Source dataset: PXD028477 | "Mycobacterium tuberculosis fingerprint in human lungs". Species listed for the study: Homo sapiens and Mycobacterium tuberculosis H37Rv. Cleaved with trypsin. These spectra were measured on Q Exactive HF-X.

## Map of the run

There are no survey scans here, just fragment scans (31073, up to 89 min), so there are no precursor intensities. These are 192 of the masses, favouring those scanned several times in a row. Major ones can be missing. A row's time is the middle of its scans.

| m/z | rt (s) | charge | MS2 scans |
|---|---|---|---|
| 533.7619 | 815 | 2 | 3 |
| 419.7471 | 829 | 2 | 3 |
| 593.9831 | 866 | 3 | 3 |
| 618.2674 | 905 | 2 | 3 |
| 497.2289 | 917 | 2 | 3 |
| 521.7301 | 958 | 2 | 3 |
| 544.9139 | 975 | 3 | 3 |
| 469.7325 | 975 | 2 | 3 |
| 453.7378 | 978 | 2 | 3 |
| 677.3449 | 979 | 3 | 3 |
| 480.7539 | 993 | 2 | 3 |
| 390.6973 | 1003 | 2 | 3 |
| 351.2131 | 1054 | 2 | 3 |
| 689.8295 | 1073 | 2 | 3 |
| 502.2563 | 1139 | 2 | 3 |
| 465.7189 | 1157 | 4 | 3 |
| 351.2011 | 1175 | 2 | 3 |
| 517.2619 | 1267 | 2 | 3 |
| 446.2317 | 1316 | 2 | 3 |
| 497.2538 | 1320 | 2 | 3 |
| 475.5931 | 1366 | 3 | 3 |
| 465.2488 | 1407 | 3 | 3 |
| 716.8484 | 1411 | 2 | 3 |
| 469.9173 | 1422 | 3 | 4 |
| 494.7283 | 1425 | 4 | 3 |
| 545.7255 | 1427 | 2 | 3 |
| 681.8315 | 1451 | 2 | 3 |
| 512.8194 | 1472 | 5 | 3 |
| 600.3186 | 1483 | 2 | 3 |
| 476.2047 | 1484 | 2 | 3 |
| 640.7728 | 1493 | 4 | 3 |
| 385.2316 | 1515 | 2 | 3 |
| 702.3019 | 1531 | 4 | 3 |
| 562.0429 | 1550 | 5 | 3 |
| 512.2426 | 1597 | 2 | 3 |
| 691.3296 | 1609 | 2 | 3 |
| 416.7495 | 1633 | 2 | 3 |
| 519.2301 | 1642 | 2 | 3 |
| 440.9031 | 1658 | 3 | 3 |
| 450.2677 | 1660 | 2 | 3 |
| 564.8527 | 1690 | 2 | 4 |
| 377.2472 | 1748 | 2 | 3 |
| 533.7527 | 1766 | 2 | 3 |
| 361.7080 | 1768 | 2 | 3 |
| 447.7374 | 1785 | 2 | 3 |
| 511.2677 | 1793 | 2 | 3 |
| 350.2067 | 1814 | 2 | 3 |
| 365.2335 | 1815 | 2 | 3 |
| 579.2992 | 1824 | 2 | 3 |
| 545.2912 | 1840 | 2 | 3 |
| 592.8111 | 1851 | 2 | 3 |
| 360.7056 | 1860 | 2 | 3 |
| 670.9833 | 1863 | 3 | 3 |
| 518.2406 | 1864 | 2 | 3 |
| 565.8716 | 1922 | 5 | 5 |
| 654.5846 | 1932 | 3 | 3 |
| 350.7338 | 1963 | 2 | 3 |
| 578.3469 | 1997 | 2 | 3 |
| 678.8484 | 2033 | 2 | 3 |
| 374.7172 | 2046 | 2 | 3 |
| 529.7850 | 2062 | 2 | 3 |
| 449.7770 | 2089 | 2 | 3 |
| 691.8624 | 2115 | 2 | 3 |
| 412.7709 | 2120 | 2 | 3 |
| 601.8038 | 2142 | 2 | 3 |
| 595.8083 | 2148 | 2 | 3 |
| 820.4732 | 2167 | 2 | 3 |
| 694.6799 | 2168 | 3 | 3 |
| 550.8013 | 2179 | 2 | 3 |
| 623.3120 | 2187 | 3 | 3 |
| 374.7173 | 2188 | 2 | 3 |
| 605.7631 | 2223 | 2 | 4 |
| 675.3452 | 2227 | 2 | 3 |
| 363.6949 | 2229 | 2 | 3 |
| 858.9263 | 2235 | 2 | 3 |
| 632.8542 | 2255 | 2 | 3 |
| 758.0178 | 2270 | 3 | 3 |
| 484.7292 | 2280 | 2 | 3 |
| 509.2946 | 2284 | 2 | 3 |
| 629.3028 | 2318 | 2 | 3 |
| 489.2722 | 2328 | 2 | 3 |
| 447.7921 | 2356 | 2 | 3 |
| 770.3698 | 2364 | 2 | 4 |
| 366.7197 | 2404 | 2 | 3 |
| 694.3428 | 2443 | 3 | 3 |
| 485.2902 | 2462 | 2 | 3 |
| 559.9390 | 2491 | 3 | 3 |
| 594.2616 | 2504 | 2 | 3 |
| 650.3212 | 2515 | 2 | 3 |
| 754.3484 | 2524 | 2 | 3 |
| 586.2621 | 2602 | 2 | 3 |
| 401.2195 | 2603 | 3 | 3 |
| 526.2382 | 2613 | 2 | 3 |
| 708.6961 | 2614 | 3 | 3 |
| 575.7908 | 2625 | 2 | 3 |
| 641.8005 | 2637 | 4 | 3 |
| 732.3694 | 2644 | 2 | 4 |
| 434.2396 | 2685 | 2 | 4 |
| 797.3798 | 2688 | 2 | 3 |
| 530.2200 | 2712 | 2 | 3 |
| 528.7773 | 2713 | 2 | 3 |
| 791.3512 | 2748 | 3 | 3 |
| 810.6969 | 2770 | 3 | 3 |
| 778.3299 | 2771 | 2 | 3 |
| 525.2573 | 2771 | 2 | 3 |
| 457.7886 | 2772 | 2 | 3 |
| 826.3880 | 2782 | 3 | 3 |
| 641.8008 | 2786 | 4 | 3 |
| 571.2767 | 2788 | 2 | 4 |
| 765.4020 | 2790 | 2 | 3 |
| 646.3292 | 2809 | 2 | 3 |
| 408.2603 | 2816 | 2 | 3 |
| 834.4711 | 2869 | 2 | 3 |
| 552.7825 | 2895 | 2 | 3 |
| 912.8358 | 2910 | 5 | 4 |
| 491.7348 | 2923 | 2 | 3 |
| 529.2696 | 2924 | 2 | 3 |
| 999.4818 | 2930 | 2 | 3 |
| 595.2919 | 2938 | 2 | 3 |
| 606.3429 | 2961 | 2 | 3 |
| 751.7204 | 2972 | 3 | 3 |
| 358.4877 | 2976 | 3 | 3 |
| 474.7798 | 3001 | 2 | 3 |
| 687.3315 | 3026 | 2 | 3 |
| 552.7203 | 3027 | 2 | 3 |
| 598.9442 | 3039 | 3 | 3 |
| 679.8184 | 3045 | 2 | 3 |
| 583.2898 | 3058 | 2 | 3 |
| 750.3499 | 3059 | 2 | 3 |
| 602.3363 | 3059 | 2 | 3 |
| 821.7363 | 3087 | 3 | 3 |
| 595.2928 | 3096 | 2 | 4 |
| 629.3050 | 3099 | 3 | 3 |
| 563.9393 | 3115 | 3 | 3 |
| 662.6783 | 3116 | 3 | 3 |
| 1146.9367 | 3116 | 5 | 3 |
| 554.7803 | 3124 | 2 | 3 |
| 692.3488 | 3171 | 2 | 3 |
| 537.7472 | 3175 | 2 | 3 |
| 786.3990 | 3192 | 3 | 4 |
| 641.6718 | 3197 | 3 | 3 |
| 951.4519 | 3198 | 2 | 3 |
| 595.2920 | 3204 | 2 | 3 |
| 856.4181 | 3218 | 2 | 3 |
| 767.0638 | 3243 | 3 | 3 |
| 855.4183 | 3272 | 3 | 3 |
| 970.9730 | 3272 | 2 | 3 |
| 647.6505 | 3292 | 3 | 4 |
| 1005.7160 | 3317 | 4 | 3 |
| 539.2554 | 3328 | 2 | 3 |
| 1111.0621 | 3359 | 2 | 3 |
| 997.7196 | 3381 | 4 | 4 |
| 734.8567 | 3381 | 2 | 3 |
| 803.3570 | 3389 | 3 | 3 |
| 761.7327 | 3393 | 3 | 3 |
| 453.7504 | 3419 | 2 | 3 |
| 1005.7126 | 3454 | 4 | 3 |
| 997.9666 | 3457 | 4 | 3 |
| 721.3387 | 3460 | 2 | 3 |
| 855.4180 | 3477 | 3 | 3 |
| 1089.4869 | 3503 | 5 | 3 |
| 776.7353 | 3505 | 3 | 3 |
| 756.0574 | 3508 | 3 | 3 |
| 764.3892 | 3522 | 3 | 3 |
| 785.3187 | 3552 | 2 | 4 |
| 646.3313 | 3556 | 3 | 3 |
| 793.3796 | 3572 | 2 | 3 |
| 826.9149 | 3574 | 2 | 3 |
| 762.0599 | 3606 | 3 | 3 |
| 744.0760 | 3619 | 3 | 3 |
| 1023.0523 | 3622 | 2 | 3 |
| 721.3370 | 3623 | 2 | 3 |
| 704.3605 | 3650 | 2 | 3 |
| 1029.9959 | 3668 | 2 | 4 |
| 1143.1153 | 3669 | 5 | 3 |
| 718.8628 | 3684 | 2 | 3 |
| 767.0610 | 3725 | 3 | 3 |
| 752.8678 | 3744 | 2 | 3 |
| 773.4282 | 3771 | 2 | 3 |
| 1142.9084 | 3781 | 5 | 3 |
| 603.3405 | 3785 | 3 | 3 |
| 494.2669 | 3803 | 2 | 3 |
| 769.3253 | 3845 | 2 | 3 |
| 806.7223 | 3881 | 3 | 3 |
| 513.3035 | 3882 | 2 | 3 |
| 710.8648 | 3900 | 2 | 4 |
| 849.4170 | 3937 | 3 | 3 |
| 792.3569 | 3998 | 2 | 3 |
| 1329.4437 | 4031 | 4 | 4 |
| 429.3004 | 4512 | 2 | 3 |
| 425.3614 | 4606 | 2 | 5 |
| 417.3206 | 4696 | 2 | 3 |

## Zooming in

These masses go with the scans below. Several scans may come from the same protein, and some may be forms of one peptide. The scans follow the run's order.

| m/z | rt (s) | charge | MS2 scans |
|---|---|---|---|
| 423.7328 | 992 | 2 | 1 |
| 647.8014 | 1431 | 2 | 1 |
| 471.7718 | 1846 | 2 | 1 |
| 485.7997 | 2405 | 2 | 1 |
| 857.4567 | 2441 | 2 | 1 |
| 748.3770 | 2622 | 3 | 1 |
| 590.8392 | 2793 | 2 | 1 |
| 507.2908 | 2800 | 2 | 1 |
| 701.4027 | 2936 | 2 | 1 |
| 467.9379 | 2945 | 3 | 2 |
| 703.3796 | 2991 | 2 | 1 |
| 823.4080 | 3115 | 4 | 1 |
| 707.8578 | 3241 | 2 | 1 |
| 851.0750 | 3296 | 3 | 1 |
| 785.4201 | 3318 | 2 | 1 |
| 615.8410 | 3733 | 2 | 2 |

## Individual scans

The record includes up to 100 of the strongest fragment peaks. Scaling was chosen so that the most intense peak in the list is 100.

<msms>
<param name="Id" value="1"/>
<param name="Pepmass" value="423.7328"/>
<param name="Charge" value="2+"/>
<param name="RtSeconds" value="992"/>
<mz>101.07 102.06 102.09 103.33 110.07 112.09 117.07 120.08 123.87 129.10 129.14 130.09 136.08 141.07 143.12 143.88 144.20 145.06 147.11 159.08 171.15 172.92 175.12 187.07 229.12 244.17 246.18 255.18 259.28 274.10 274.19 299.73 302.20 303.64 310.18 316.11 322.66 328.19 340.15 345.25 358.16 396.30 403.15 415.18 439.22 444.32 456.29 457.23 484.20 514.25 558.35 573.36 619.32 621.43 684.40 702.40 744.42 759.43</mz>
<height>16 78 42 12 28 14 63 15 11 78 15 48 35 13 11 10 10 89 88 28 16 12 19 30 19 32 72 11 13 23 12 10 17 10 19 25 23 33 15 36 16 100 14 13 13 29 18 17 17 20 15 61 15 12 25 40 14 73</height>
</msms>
Rank 1: SGEEVVVK (confidence 99%)
Source protein: Uncharacterized protein Rv0647c (Rv0647c, P9WQI1, Mycobacterium tuberculosis)
Peak labels: imm E (102.06), a2 (117.07), y1-H2O (129.10), y1-NH3 (130.09), b2 (145.06), y1 (147.11), GE-CO internal (159.08), GE internal (187.07), EV internal (229.12), y2 (246.18), b3 (274.10), EVV-H2O internal (310.18), GEE internal (316.11), EVV internal (328.19), EEV-H2O internal (340.15), y3 (345.25), EEV internal (358.16), b4 (403.15), GEEV internal (415.18), y4 (444.32), EEVV internal (457.23), b5-H2O (484.20), y5 (573.36), y6-H2O (684.40), y6 (702.40), y7 (759.43)

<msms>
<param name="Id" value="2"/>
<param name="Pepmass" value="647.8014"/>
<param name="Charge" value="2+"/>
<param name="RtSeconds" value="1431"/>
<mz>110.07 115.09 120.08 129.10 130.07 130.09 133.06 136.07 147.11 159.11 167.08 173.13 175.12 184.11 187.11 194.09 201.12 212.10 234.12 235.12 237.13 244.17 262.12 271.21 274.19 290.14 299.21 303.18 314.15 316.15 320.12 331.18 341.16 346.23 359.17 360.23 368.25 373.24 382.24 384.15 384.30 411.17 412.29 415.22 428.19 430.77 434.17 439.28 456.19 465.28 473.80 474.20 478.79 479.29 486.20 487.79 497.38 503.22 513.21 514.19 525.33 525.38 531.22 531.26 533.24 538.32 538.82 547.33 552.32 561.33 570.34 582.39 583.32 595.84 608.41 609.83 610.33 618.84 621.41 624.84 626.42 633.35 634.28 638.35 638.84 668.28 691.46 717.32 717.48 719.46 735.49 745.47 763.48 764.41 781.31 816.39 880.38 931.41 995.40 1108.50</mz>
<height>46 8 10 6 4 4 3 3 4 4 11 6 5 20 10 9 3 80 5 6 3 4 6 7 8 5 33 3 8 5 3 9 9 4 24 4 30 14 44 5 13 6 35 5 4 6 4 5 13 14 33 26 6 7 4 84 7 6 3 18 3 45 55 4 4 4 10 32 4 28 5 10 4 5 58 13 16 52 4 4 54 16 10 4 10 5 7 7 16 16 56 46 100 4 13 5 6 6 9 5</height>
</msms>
Rank 1: VSLDVM[+15.9949]SDEQR (confidence 90%)
Source protein: Iron-sulfur cluster carrier protein (mrp, P9WJN7, Mycobacterium tuberculosis)
Peak labels: a2 (159.11), y1 (175.12), b2 (187.11), y2 (303.18), b4 (415.22), y5 (634.28), y6-CH4SO (717.32), y6 (781.31), y7-CH4SO (816.39), y7 (880.38), y8-CH4SO (931.41), y8 (995.40), y9 (1108.50)

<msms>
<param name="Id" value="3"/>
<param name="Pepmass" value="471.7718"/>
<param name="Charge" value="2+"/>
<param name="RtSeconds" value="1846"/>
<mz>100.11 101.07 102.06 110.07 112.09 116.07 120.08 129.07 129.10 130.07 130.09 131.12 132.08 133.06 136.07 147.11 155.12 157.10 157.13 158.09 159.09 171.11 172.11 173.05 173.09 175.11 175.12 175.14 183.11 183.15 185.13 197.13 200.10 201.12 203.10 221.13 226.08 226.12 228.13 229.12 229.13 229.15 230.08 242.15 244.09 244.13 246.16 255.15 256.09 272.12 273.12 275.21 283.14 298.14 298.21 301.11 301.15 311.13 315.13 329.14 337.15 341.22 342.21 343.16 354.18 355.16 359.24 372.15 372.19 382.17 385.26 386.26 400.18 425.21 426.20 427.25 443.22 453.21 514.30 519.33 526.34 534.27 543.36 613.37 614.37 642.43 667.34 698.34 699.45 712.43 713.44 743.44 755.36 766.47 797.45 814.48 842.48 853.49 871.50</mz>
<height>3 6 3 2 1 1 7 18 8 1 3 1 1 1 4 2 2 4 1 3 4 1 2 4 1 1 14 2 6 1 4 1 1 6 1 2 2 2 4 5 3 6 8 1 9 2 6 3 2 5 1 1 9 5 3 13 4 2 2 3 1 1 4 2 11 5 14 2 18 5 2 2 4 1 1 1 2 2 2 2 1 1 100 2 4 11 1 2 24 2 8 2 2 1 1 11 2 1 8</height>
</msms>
Rank 1: AGDGVAILAR (confidence 99%)
Source protein: Long-chain-fatty-acid--CoA ligase FadD13 (fadD2, P95227, Mycobacterium tuberculosis)
Peak labels: a2 (101.07), imm R-NH3 (112.09), b2 (129.07), GV-CO internal (129.10), GV internal (157.10), AI-CO internal (157.13), y1-NH3 (158.09), VA internal (171.11), GD internal (173.05), y1 (175.12), AI internal (185.13), b3-H2O (226.08), GVA internal (228.13), y2-NH3 (229.13), GDG internal (230.08), b3 (244.09), y2 (246.16), DGV internal (272.12), a4 (273.12), AIL internal (298.21), b4 (301.11), GDGV internal (329.14), GVAI internal (341.22), y3-NH3 (342.21), DGVA internal (343.16), y3 (359.24), a5 (372.19), b5-H2O (382.17), b5 (400.18), y9-H2O²⁺ (427.25), b6-H2O (453.21), y5-NH3 (526.34), y5 (543.36), y6 (642.43), y7 (699.45), y8-NH3 (797.45), y8 (814.48), y9-H2O (853.49), y9 (871.50)
Further peaks fit a co-eluting peptide: VEVVEPLR/2 at m/z 470.78, with b2 (229.12), y3 (385.26), y4 (514.30), y5 (613.37), y6 (712.43)

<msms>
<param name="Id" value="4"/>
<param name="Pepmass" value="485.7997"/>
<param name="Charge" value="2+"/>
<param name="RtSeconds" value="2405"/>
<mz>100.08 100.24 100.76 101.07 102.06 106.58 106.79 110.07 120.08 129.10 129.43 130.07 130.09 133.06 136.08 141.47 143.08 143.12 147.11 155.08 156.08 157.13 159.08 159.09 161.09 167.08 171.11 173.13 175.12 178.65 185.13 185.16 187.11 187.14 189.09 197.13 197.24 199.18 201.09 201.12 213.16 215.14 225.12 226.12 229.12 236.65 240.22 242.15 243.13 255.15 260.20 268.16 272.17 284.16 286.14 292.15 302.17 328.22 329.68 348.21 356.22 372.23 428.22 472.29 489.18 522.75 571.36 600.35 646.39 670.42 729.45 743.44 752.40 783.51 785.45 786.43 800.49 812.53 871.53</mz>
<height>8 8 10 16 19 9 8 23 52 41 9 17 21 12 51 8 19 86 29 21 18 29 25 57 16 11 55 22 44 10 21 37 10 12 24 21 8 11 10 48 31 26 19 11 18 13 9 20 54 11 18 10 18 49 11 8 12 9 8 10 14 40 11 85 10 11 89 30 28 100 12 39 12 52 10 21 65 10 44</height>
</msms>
Rank 1: VAADLQILK (confidence 75%); or other (confidence 25%)
Source protein: Uncharacterized protein Rv0647c (Rv0647c, P9WQI1, Mycobacterium tuberculosis), if the peptide is right
Peak labels: imm Q (101.07), y1-H2O (129.10), y1-NH3 (130.09), a2 (143.12), y1 (147.11), b2 (171.11), b3 (242.15), y2 (260.20), y6 (729.45), y7 (800.49), y8 (871.53)
Further peaks fit a co-eluting peptide: TSLVVPSIR/2 at m/z 486.30, with y1 (175.12), b2 (189.09), b3 (302.17), y4 (472.29), y5 (571.36), y6 (670.42), y7 (783.51)

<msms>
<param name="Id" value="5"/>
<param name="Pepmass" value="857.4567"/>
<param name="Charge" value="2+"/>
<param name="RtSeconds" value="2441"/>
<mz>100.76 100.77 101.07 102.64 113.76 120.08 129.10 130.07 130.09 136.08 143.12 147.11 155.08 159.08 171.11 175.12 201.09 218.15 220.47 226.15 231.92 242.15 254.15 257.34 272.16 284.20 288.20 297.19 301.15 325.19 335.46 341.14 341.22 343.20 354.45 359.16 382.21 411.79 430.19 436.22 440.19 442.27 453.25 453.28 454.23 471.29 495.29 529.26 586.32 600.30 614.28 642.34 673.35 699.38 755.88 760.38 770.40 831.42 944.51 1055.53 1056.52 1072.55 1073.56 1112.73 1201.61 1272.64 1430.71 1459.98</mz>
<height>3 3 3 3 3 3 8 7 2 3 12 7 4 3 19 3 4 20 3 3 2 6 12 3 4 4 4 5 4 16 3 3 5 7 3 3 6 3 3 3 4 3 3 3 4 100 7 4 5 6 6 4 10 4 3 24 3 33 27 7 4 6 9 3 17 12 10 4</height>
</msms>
Rank 1: AVIGTAEQLASSDPGVAK (confidence 99%)
Source protein: ESX-1 secretion-associated protein EspK (espK, P9WJC1, Mycobacterium tuberculosis)
Peak labels: imm Q (101.07), y1-H2O (129.10), y1-NH3 (130.09), a2 (143.12), y1 (147.11), PG internal (155.08), GT internal (159.08), b2 (171.11), AE internal (201.09), y2 (218.15), QL internal (242.15), PGV internal (254.15), IGT internal (272.16), b3 (284.20), PGVA internal (325.19), b4 (341.22), IGTA internal (343.20), GTAE internal (359.16), TAEQ internal (430.19), b5 (442.27), y5 (471.29), b6-H2O (495.29), y6 (586.32), b7 (642.34), y7 (673.35), y8 (760.38), b8 (770.40), y9 (831.42), y10 (944.51), y11-NH3 (1055.53), y11 (1072.55), y12 (1201.61), y13 (1272.64), y15 (1430.71)

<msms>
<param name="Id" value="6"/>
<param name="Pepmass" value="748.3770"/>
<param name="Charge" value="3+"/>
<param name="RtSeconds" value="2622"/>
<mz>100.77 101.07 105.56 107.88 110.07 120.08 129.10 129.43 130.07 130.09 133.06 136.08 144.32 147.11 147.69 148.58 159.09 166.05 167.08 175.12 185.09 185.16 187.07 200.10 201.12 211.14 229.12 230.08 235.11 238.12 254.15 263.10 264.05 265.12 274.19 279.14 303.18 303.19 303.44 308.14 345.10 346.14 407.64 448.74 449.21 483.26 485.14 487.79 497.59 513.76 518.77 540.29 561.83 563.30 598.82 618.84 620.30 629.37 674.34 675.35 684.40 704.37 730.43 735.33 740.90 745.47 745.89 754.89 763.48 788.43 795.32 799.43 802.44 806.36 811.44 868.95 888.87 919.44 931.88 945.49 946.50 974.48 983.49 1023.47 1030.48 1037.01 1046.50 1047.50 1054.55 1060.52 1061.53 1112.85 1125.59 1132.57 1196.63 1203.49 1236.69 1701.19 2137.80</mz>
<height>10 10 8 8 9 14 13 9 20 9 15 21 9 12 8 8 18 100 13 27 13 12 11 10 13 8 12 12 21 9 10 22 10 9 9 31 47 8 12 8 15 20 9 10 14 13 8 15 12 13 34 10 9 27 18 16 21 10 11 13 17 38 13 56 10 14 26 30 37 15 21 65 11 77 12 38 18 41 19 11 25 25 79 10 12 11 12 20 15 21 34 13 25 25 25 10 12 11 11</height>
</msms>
Rank 1: SRLEVVDPSAAAQLADTTDQR (confidence 99%)
Source protein: ESX-1 secretion-associated protein EspK (espK, P9WJC1, Mycobacterium tuberculosis)
Peak labels: imm Q (101.07), y1 (175.12), y2 (303.18), b8²⁺ (448.74), b9-H2O²⁺ (483.26), b10-H2O²⁺ (518.77), b11²⁺ (563.30), b12²⁺ (598.82), y5 (620.30), b6 (684.40), y6 (735.33), b7 (799.43), y7 (806.36), y8 (919.44), y9-NH3 (1030.48), y9 (1047.50), b10 (1054.55), b11 (1125.59), b12 (1196.63)

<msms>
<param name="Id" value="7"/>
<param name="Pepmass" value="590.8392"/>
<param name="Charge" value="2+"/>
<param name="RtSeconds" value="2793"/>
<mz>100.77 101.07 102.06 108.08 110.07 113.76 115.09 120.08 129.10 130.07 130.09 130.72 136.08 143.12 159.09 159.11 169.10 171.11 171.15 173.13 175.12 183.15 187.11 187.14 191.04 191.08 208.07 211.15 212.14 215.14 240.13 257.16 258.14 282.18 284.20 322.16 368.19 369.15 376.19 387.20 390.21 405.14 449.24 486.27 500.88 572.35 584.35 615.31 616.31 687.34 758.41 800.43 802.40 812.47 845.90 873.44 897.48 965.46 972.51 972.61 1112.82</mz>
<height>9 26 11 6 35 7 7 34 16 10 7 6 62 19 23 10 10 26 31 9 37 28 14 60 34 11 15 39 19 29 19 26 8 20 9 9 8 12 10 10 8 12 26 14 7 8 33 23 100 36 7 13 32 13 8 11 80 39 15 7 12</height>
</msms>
Rank 1: GLLPLAPESAGR (confidence 99%)
Source protein: Probable beta-glucosidase BglS (Gentiobiase) (Cellobiase) (Beta-D-glucoside glucohydrolase) (bglS, O07430, Mycobacterium tuberculosis)
Peak labels: imm E (102.06), a2 (143.12), b2 (171.11), y1 (175.12), PLA internal (282.18), b3 (284.20), y4 (390.21), y9²⁺ (449.24), y6 (616.31), y8 (800.43), y9 (897.48)

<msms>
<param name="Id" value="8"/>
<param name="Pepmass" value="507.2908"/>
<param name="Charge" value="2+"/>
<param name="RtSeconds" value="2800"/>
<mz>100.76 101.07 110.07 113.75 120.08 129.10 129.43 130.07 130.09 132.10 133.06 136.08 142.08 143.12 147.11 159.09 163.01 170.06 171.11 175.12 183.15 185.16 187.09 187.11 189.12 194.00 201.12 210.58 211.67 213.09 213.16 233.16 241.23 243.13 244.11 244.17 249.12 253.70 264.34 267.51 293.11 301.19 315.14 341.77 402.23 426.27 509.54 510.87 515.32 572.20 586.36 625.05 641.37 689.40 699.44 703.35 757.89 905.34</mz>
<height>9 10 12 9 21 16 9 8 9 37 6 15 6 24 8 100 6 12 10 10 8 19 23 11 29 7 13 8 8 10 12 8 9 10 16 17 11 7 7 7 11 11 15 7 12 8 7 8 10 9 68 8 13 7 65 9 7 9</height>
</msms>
Rank 1: AGWLAITGPK (confidence 99%)
Source protein: Alanine aminotransferase (aspC, P9WQ91, Mycobacterium tuberculosis)
Peak labels: a2 (101.07), y1-H2O (129.10), y1-NH3 (130.09), y1 (147.11), imm W (159.09), y2 (244.17), y3 (301.19), b3 (315.14), y4 (402.23), y5 (515.32), y6 (586.36), y7 (699.44)

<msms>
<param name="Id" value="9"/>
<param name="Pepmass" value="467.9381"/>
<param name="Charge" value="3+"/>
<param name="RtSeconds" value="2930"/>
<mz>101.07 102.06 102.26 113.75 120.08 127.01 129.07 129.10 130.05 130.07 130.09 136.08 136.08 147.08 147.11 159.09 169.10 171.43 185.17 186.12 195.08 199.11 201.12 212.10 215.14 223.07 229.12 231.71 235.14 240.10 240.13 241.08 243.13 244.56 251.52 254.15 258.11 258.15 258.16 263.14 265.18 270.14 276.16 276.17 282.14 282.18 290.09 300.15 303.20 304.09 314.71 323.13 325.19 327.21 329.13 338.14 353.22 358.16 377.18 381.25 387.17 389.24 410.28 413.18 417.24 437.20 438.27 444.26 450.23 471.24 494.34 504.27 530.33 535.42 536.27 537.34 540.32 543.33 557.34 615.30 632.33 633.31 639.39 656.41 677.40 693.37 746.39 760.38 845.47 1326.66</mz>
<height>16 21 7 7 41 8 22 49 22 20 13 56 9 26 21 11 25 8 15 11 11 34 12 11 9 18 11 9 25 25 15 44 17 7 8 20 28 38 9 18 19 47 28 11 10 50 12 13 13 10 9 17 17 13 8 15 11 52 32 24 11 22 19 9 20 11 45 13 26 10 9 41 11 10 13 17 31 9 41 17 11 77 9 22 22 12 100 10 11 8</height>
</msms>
Rank 1: FKPALVLEDIEK (confidence 99%)
Source protein: Long-chain-fatty-acid--CoA ligase FadD13 (fadD2, P95227, Mycobacterium tuberculosis)
Peak labels: imm E (102.06), imm F (120.08), y1-H2O (129.10), y1-NH3 (130.09), y1 (147.11), y2-H2O (258.15), b2-H2O (258.16), y2 (276.16), b2 (276.17), PAL internal (282.18), LED internal (358.16), PALV internal (381.25), y3 (389.24), KPAL internal (410.28), b4 (444.26), LEDI internal (471.24), PALVL internal (494.34), y4 (504.27), b5-NH3 (540.32), b5 (557.34), y5-H2O (615.30), y5 (633.31), b6-NH3 (639.39), b6 (656.41), y6 (746.39), y7 (845.47)

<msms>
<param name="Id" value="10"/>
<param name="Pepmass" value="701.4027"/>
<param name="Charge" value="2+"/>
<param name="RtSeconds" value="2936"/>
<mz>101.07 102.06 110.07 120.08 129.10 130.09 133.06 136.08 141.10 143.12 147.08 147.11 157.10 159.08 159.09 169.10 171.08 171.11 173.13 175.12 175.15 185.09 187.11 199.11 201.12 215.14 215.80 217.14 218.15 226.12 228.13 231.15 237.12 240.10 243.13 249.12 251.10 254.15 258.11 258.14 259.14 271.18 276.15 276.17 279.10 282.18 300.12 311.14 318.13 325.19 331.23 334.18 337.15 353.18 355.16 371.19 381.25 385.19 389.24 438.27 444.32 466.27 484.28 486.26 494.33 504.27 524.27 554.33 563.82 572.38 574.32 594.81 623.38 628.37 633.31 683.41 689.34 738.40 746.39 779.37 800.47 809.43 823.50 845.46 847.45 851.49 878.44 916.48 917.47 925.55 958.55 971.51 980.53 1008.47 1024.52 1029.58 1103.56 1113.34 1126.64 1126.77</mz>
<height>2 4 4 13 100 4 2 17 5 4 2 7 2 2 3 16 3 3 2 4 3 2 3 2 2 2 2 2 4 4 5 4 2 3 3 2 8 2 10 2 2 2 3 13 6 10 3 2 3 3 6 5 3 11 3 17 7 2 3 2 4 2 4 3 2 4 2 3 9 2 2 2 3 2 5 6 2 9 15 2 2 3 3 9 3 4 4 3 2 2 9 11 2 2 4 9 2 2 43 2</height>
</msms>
The same neutral mass as scan 9, at another charge and at about the same time. The peaks in common include scan 9's b2, y1, y2, y3, y4, y5, y6 and y7.
Rank 1: FKPALVLEDIEK (confidence 99%)
Source protein: Long-chain-fatty-acid--CoA ligase FadD13 (fadD2, P95227, Mycobacterium tuberculosis)
Peak labels: imm E (102.06), imm F (120.08), y1-H2O (129.10), y1-NH3 (130.09), y1 (147.11), y2-H2O (258.14), b2-NH3 (259.14), y2 (276.15), b2 (276.17), PAL internal (282.18), PALV internal (381.25), y3 (389.24), y4-H2O (486.26), PALVL internal (494.33), y4 (504.27), PALVLE internal (623.38), y5 (633.31), y6 (746.39), y7 (845.46), y8 (958.55), y9 (1029.58)

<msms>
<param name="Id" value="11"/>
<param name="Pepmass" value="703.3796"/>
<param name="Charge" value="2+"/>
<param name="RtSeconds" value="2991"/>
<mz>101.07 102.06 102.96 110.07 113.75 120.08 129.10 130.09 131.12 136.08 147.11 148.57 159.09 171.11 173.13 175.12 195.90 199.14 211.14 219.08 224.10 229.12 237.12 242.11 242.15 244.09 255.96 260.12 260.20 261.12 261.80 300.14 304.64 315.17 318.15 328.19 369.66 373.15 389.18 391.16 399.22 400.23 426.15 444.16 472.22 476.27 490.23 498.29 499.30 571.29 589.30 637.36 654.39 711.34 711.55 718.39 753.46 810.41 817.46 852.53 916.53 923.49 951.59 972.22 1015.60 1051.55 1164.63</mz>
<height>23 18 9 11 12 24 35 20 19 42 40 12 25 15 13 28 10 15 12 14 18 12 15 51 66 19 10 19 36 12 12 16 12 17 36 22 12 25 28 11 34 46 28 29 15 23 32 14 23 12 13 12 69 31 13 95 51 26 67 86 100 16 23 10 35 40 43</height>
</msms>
Rank 1: ATSMVVVPVM[+15.9949]LSR (confidence 99%)
Source protein: Long-chain-fatty-acid--CoA ligase FadD13 (fadD2, P95227, Mycobacterium tuberculosis)
Peak labels: y1 (175.12), b3-H2O (242.11), b3 (260.12), SMV-H2O internal (300.14), SMV internal (318.15), b4-H2O (373.15), b4 (391.16), y7-H2O²⁺ (400.23), b5-H2O (472.22), b5 (490.23), y9-H2O²⁺ (499.30), b6-H2O (571.29), b6 (589.30), y6-CH4SO (654.39), y6 (718.39), y7-CH4SO (753.46), y7 (817.46), y8-CH4SO (852.53), y8 (916.53), y9-CH4SO (951.59), y9 (1015.60)

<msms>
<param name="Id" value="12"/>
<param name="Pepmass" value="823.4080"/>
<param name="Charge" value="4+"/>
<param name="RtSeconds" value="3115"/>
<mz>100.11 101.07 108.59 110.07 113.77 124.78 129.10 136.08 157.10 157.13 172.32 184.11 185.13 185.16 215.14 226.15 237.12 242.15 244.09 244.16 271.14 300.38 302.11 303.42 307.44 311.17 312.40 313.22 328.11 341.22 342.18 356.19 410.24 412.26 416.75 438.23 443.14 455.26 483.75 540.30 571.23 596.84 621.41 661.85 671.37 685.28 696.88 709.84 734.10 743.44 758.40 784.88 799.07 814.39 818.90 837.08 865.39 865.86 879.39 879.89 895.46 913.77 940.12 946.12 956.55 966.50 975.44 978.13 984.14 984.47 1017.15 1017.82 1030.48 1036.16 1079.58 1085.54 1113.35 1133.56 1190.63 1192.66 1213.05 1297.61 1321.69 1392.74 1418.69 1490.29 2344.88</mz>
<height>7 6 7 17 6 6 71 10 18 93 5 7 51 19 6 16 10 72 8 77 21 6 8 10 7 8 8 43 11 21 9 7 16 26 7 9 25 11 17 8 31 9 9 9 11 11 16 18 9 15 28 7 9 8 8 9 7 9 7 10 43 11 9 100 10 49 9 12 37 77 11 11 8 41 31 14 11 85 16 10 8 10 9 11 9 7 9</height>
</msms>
Rank 1: ALGVNPDDDKPSGSSDETLAELIAHSSTAPAPK (confidence 99%)
Source protein: Long-chain-fatty-acid--CoA ligase FadD13 (fadD2, P95227, Mycobacterium tuberculosis)
Peak labels: imm H (110.07), y1-H2O (129.10), GV internal (157.10), a2 (157.13), b2 (185.13), TL internal (215.14), y2-H2O (226.15), b3 (242.15), y2 (244.16), GVN internal (271.14), VNP internal (311.17), a4 (313.22), PDD internal (328.11), b4 (341.22), y4 (412.26), b5-NH3 (438.23), PDDD internal (443.14), b5 (455.26), y10²⁺ (483.75), y11²⁺ (540.30), PDDDK internal (571.23), y12²⁺ (596.84), y7 (671.37), y14²⁺ (696.88), y8 (758.40), precursor-H2O⁴⁺ (818.90), y25³⁺ (837.08), b9-H2O (879.39), y9 (895.46), y27³⁺ (913.77), y28³⁺ (946.12), y10 (966.50), y29³⁺ (984.14), y29³⁺+i (984.47), y30³⁺ (1017.15), y31³⁺ (1036.16), y11 (1079.58), y23²⁺ (1133.56), y12 (1192.66), y14 (1392.74), y28²⁺ (1418.69)

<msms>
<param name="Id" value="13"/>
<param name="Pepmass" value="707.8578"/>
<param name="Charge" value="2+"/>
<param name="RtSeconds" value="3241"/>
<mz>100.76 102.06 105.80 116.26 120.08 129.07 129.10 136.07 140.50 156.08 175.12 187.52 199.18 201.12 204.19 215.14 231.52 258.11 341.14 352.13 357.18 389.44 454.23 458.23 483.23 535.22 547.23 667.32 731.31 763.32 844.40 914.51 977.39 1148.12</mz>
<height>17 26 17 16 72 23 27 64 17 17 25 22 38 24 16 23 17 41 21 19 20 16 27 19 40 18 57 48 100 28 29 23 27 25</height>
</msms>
Rank 1: AGEVTLLPSPM[+15.9949]FH (confidence 98%)
Source protein: Long-chain-fatty-acid--CoA ligase FadD13 (fadD2, P95227, Mycobacterium tuberculosis)
Peak labels: imm E (102.06), imm F (120.08), b2 (129.07), y1 (156.08), b3 (258.11), b4 (357.18), b5 (458.23), y4-CH4SO (483.23), y4 (547.23), y6-CH4SO (667.32), y6 (731.31), y7 (844.40)

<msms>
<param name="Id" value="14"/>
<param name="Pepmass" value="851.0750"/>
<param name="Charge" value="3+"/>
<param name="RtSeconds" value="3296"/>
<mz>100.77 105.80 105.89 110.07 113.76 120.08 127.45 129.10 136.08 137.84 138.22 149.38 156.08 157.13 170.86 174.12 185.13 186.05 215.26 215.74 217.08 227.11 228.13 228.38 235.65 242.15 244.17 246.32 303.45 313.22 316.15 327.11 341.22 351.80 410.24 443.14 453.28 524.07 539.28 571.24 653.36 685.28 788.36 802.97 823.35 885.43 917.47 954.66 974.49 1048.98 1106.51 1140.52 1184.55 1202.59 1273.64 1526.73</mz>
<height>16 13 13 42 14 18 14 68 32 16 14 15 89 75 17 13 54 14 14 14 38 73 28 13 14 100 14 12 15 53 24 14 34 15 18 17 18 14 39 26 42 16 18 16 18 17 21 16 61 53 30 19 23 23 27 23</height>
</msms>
Against scan 12, this peptide measures about 739.40 Da lighter. Shared peaks include that scan's b2, b3 and b4. Moved by the same mass, divided by the ion's charge: that scan's y28²⁺ to 1048.98 (y20²⁺ here).
Rank 1: ALGVNPDDDKPSGSSDETLAELIAH (confidence 90%)
Source protein: Long-chain-fatty-acid--CoA ligase FadD13 (fadD2, P95227, Mycobacterium tuberculosis)
Peak labels: imm H (110.07), y1 (156.08), a2 (157.13), b2 (185.13), y2 (227.11), b3 (242.15), a4 (313.22), b4 (341.22), PDDD internal (443.14), y4 (453.28), PDDDK internal (571.24), y6 (653.36), y17²⁺ (885.43), y20²⁺ (1048.98), b22²⁺ (1106.51), y15 (1526.73)

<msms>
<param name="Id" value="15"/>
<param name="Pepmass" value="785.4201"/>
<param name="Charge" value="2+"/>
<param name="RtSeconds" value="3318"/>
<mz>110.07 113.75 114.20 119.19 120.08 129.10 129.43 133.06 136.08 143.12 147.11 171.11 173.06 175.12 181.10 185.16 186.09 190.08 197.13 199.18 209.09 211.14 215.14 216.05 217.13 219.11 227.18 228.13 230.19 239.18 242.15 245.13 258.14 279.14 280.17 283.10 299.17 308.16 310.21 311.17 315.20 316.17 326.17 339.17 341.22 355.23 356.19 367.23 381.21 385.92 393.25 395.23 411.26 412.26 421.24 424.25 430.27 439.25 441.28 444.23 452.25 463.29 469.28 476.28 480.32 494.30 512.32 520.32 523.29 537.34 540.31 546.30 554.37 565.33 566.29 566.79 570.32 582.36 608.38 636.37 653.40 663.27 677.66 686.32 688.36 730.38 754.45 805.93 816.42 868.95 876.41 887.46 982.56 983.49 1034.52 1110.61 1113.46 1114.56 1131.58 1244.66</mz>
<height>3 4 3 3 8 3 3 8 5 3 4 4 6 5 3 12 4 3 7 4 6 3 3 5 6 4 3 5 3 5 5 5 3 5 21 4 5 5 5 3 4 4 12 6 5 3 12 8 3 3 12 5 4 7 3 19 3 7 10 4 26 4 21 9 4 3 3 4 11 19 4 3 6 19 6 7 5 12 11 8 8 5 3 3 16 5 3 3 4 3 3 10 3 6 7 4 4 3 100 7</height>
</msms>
Rank 1: EPVIPFAQPDSLTR (confidence 99%)
Source protein: Iron-sulfur cluster carrier protein (mrp, P9WJN7, Mycobacterium tuberculosis)
Peak labels: imm F (120.08), y1 (175.12), b2-H2O (209.09), b3-H2O (308.16), PVI internal (310.21), PFA internal (316.17), b3 (326.17), a4 (411.26), b4-H2O (421.24), b4 (439.25), PFAQ internal (444.23), y4 (476.28), y10²⁺ (566.29), y10²⁺+i (566.79), y6 (688.36), y7 (816.42), y8 (887.46), y9 (1034.52), y10-NH3 (1114.56), y10 (1131.58), y11 (1244.66)

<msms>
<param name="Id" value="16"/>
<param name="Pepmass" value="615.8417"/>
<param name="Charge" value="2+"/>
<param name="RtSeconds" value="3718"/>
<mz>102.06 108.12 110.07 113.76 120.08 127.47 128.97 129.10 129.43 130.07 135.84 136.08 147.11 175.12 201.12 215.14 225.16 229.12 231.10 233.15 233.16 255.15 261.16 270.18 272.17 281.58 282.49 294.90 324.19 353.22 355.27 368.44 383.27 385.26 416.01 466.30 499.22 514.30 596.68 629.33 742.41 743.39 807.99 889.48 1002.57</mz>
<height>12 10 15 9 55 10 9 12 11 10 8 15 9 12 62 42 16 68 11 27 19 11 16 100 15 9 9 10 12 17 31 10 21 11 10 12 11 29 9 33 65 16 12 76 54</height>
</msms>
Rank 1: EVIFLDELPR (confidence 99%)
Source protein: Long-chain-fatty-acid--CoA ligase FadD13 (fadD2, P95227, Mycobacterium tuberculosis)
Peak labels: a1 (102.06), imm F (120.08), y1 (175.12), a2 (201.12), b2 (229.12), IF-CO internal (233.16), y2-NH3 (255.15), IF internal (261.16), y2 (272.17), b3-H2O (324.19), y3 (385.26), y4 (514.30), y5 (629.33), y6 (742.41), y7 (889.48), y8 (1002.57)

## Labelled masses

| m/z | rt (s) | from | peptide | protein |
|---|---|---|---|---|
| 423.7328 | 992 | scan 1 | SGEEVVVK | Rv0647c |
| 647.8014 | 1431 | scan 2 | VSLDVM[+15.9949]SDEQR | mrp |
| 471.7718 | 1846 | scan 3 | AGDGVAILAR | fadD2 |
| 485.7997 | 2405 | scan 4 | VAADLQILK (uncertain) | Rv0647c, if the peptide is right |
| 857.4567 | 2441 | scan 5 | AVIGTAEQLASSDPGVAK | espK |
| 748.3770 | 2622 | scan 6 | SRLEVVDPSAAAQLADTTDQR | espK |
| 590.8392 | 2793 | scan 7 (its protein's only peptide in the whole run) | GLLPLAPESAGR | bglS (rests on one peptide) |
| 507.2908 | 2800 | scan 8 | AGWLAITGPK | aspC |
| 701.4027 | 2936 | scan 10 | FKPALVLEDIEK | fadD2 |
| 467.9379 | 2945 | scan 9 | FKPALVLEDIEK | fadD2 |
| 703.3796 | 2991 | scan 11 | ATSMVVVPVM[+15.9949]LSR | fadD2 |
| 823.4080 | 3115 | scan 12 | ALGVNPDDDKPSGSSDETLAELIAHSSTAPAPK | fadD2 |
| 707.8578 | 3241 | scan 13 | AGEVTLLPSPM[+15.9949]FH | fadD2 |
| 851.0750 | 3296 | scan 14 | ALGVNPDDDKPSGSSDETLAELIAH | fadD2 |
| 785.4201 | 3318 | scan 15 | EPVIPFAQPDSLTR | mrp |
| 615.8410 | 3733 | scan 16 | EVIFLDELPR | fadD2 |

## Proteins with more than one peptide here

- Scans 2 and 15: 2 peptides of Iron-sulfur cluster carrier protein (mrp, P9WJN7, Mycobacterium tuberculosis). These scans cover residues 82-92 and 105-118 of its 381 residues.
- Scans 3, 9, 10, 11, 12, 13, 14 and 16: 7 peptides of Long-chain-fatty-acid--CoA ligase FadD13 (fadD2, P95227, Mycobacterium tuberculosis). These scans cover residues 110-119, 184-216, 259-271, 294-305, 308-320 and 537-546 of its 560 residues.
- Scans 5 and 6: 2 peptides of ESX-1 secretion-associated protein EspK (espK, P9WJC1, Mycobacterium tuberculosis). These scans cover residues 580-597 and 615-635 of its 729 residues.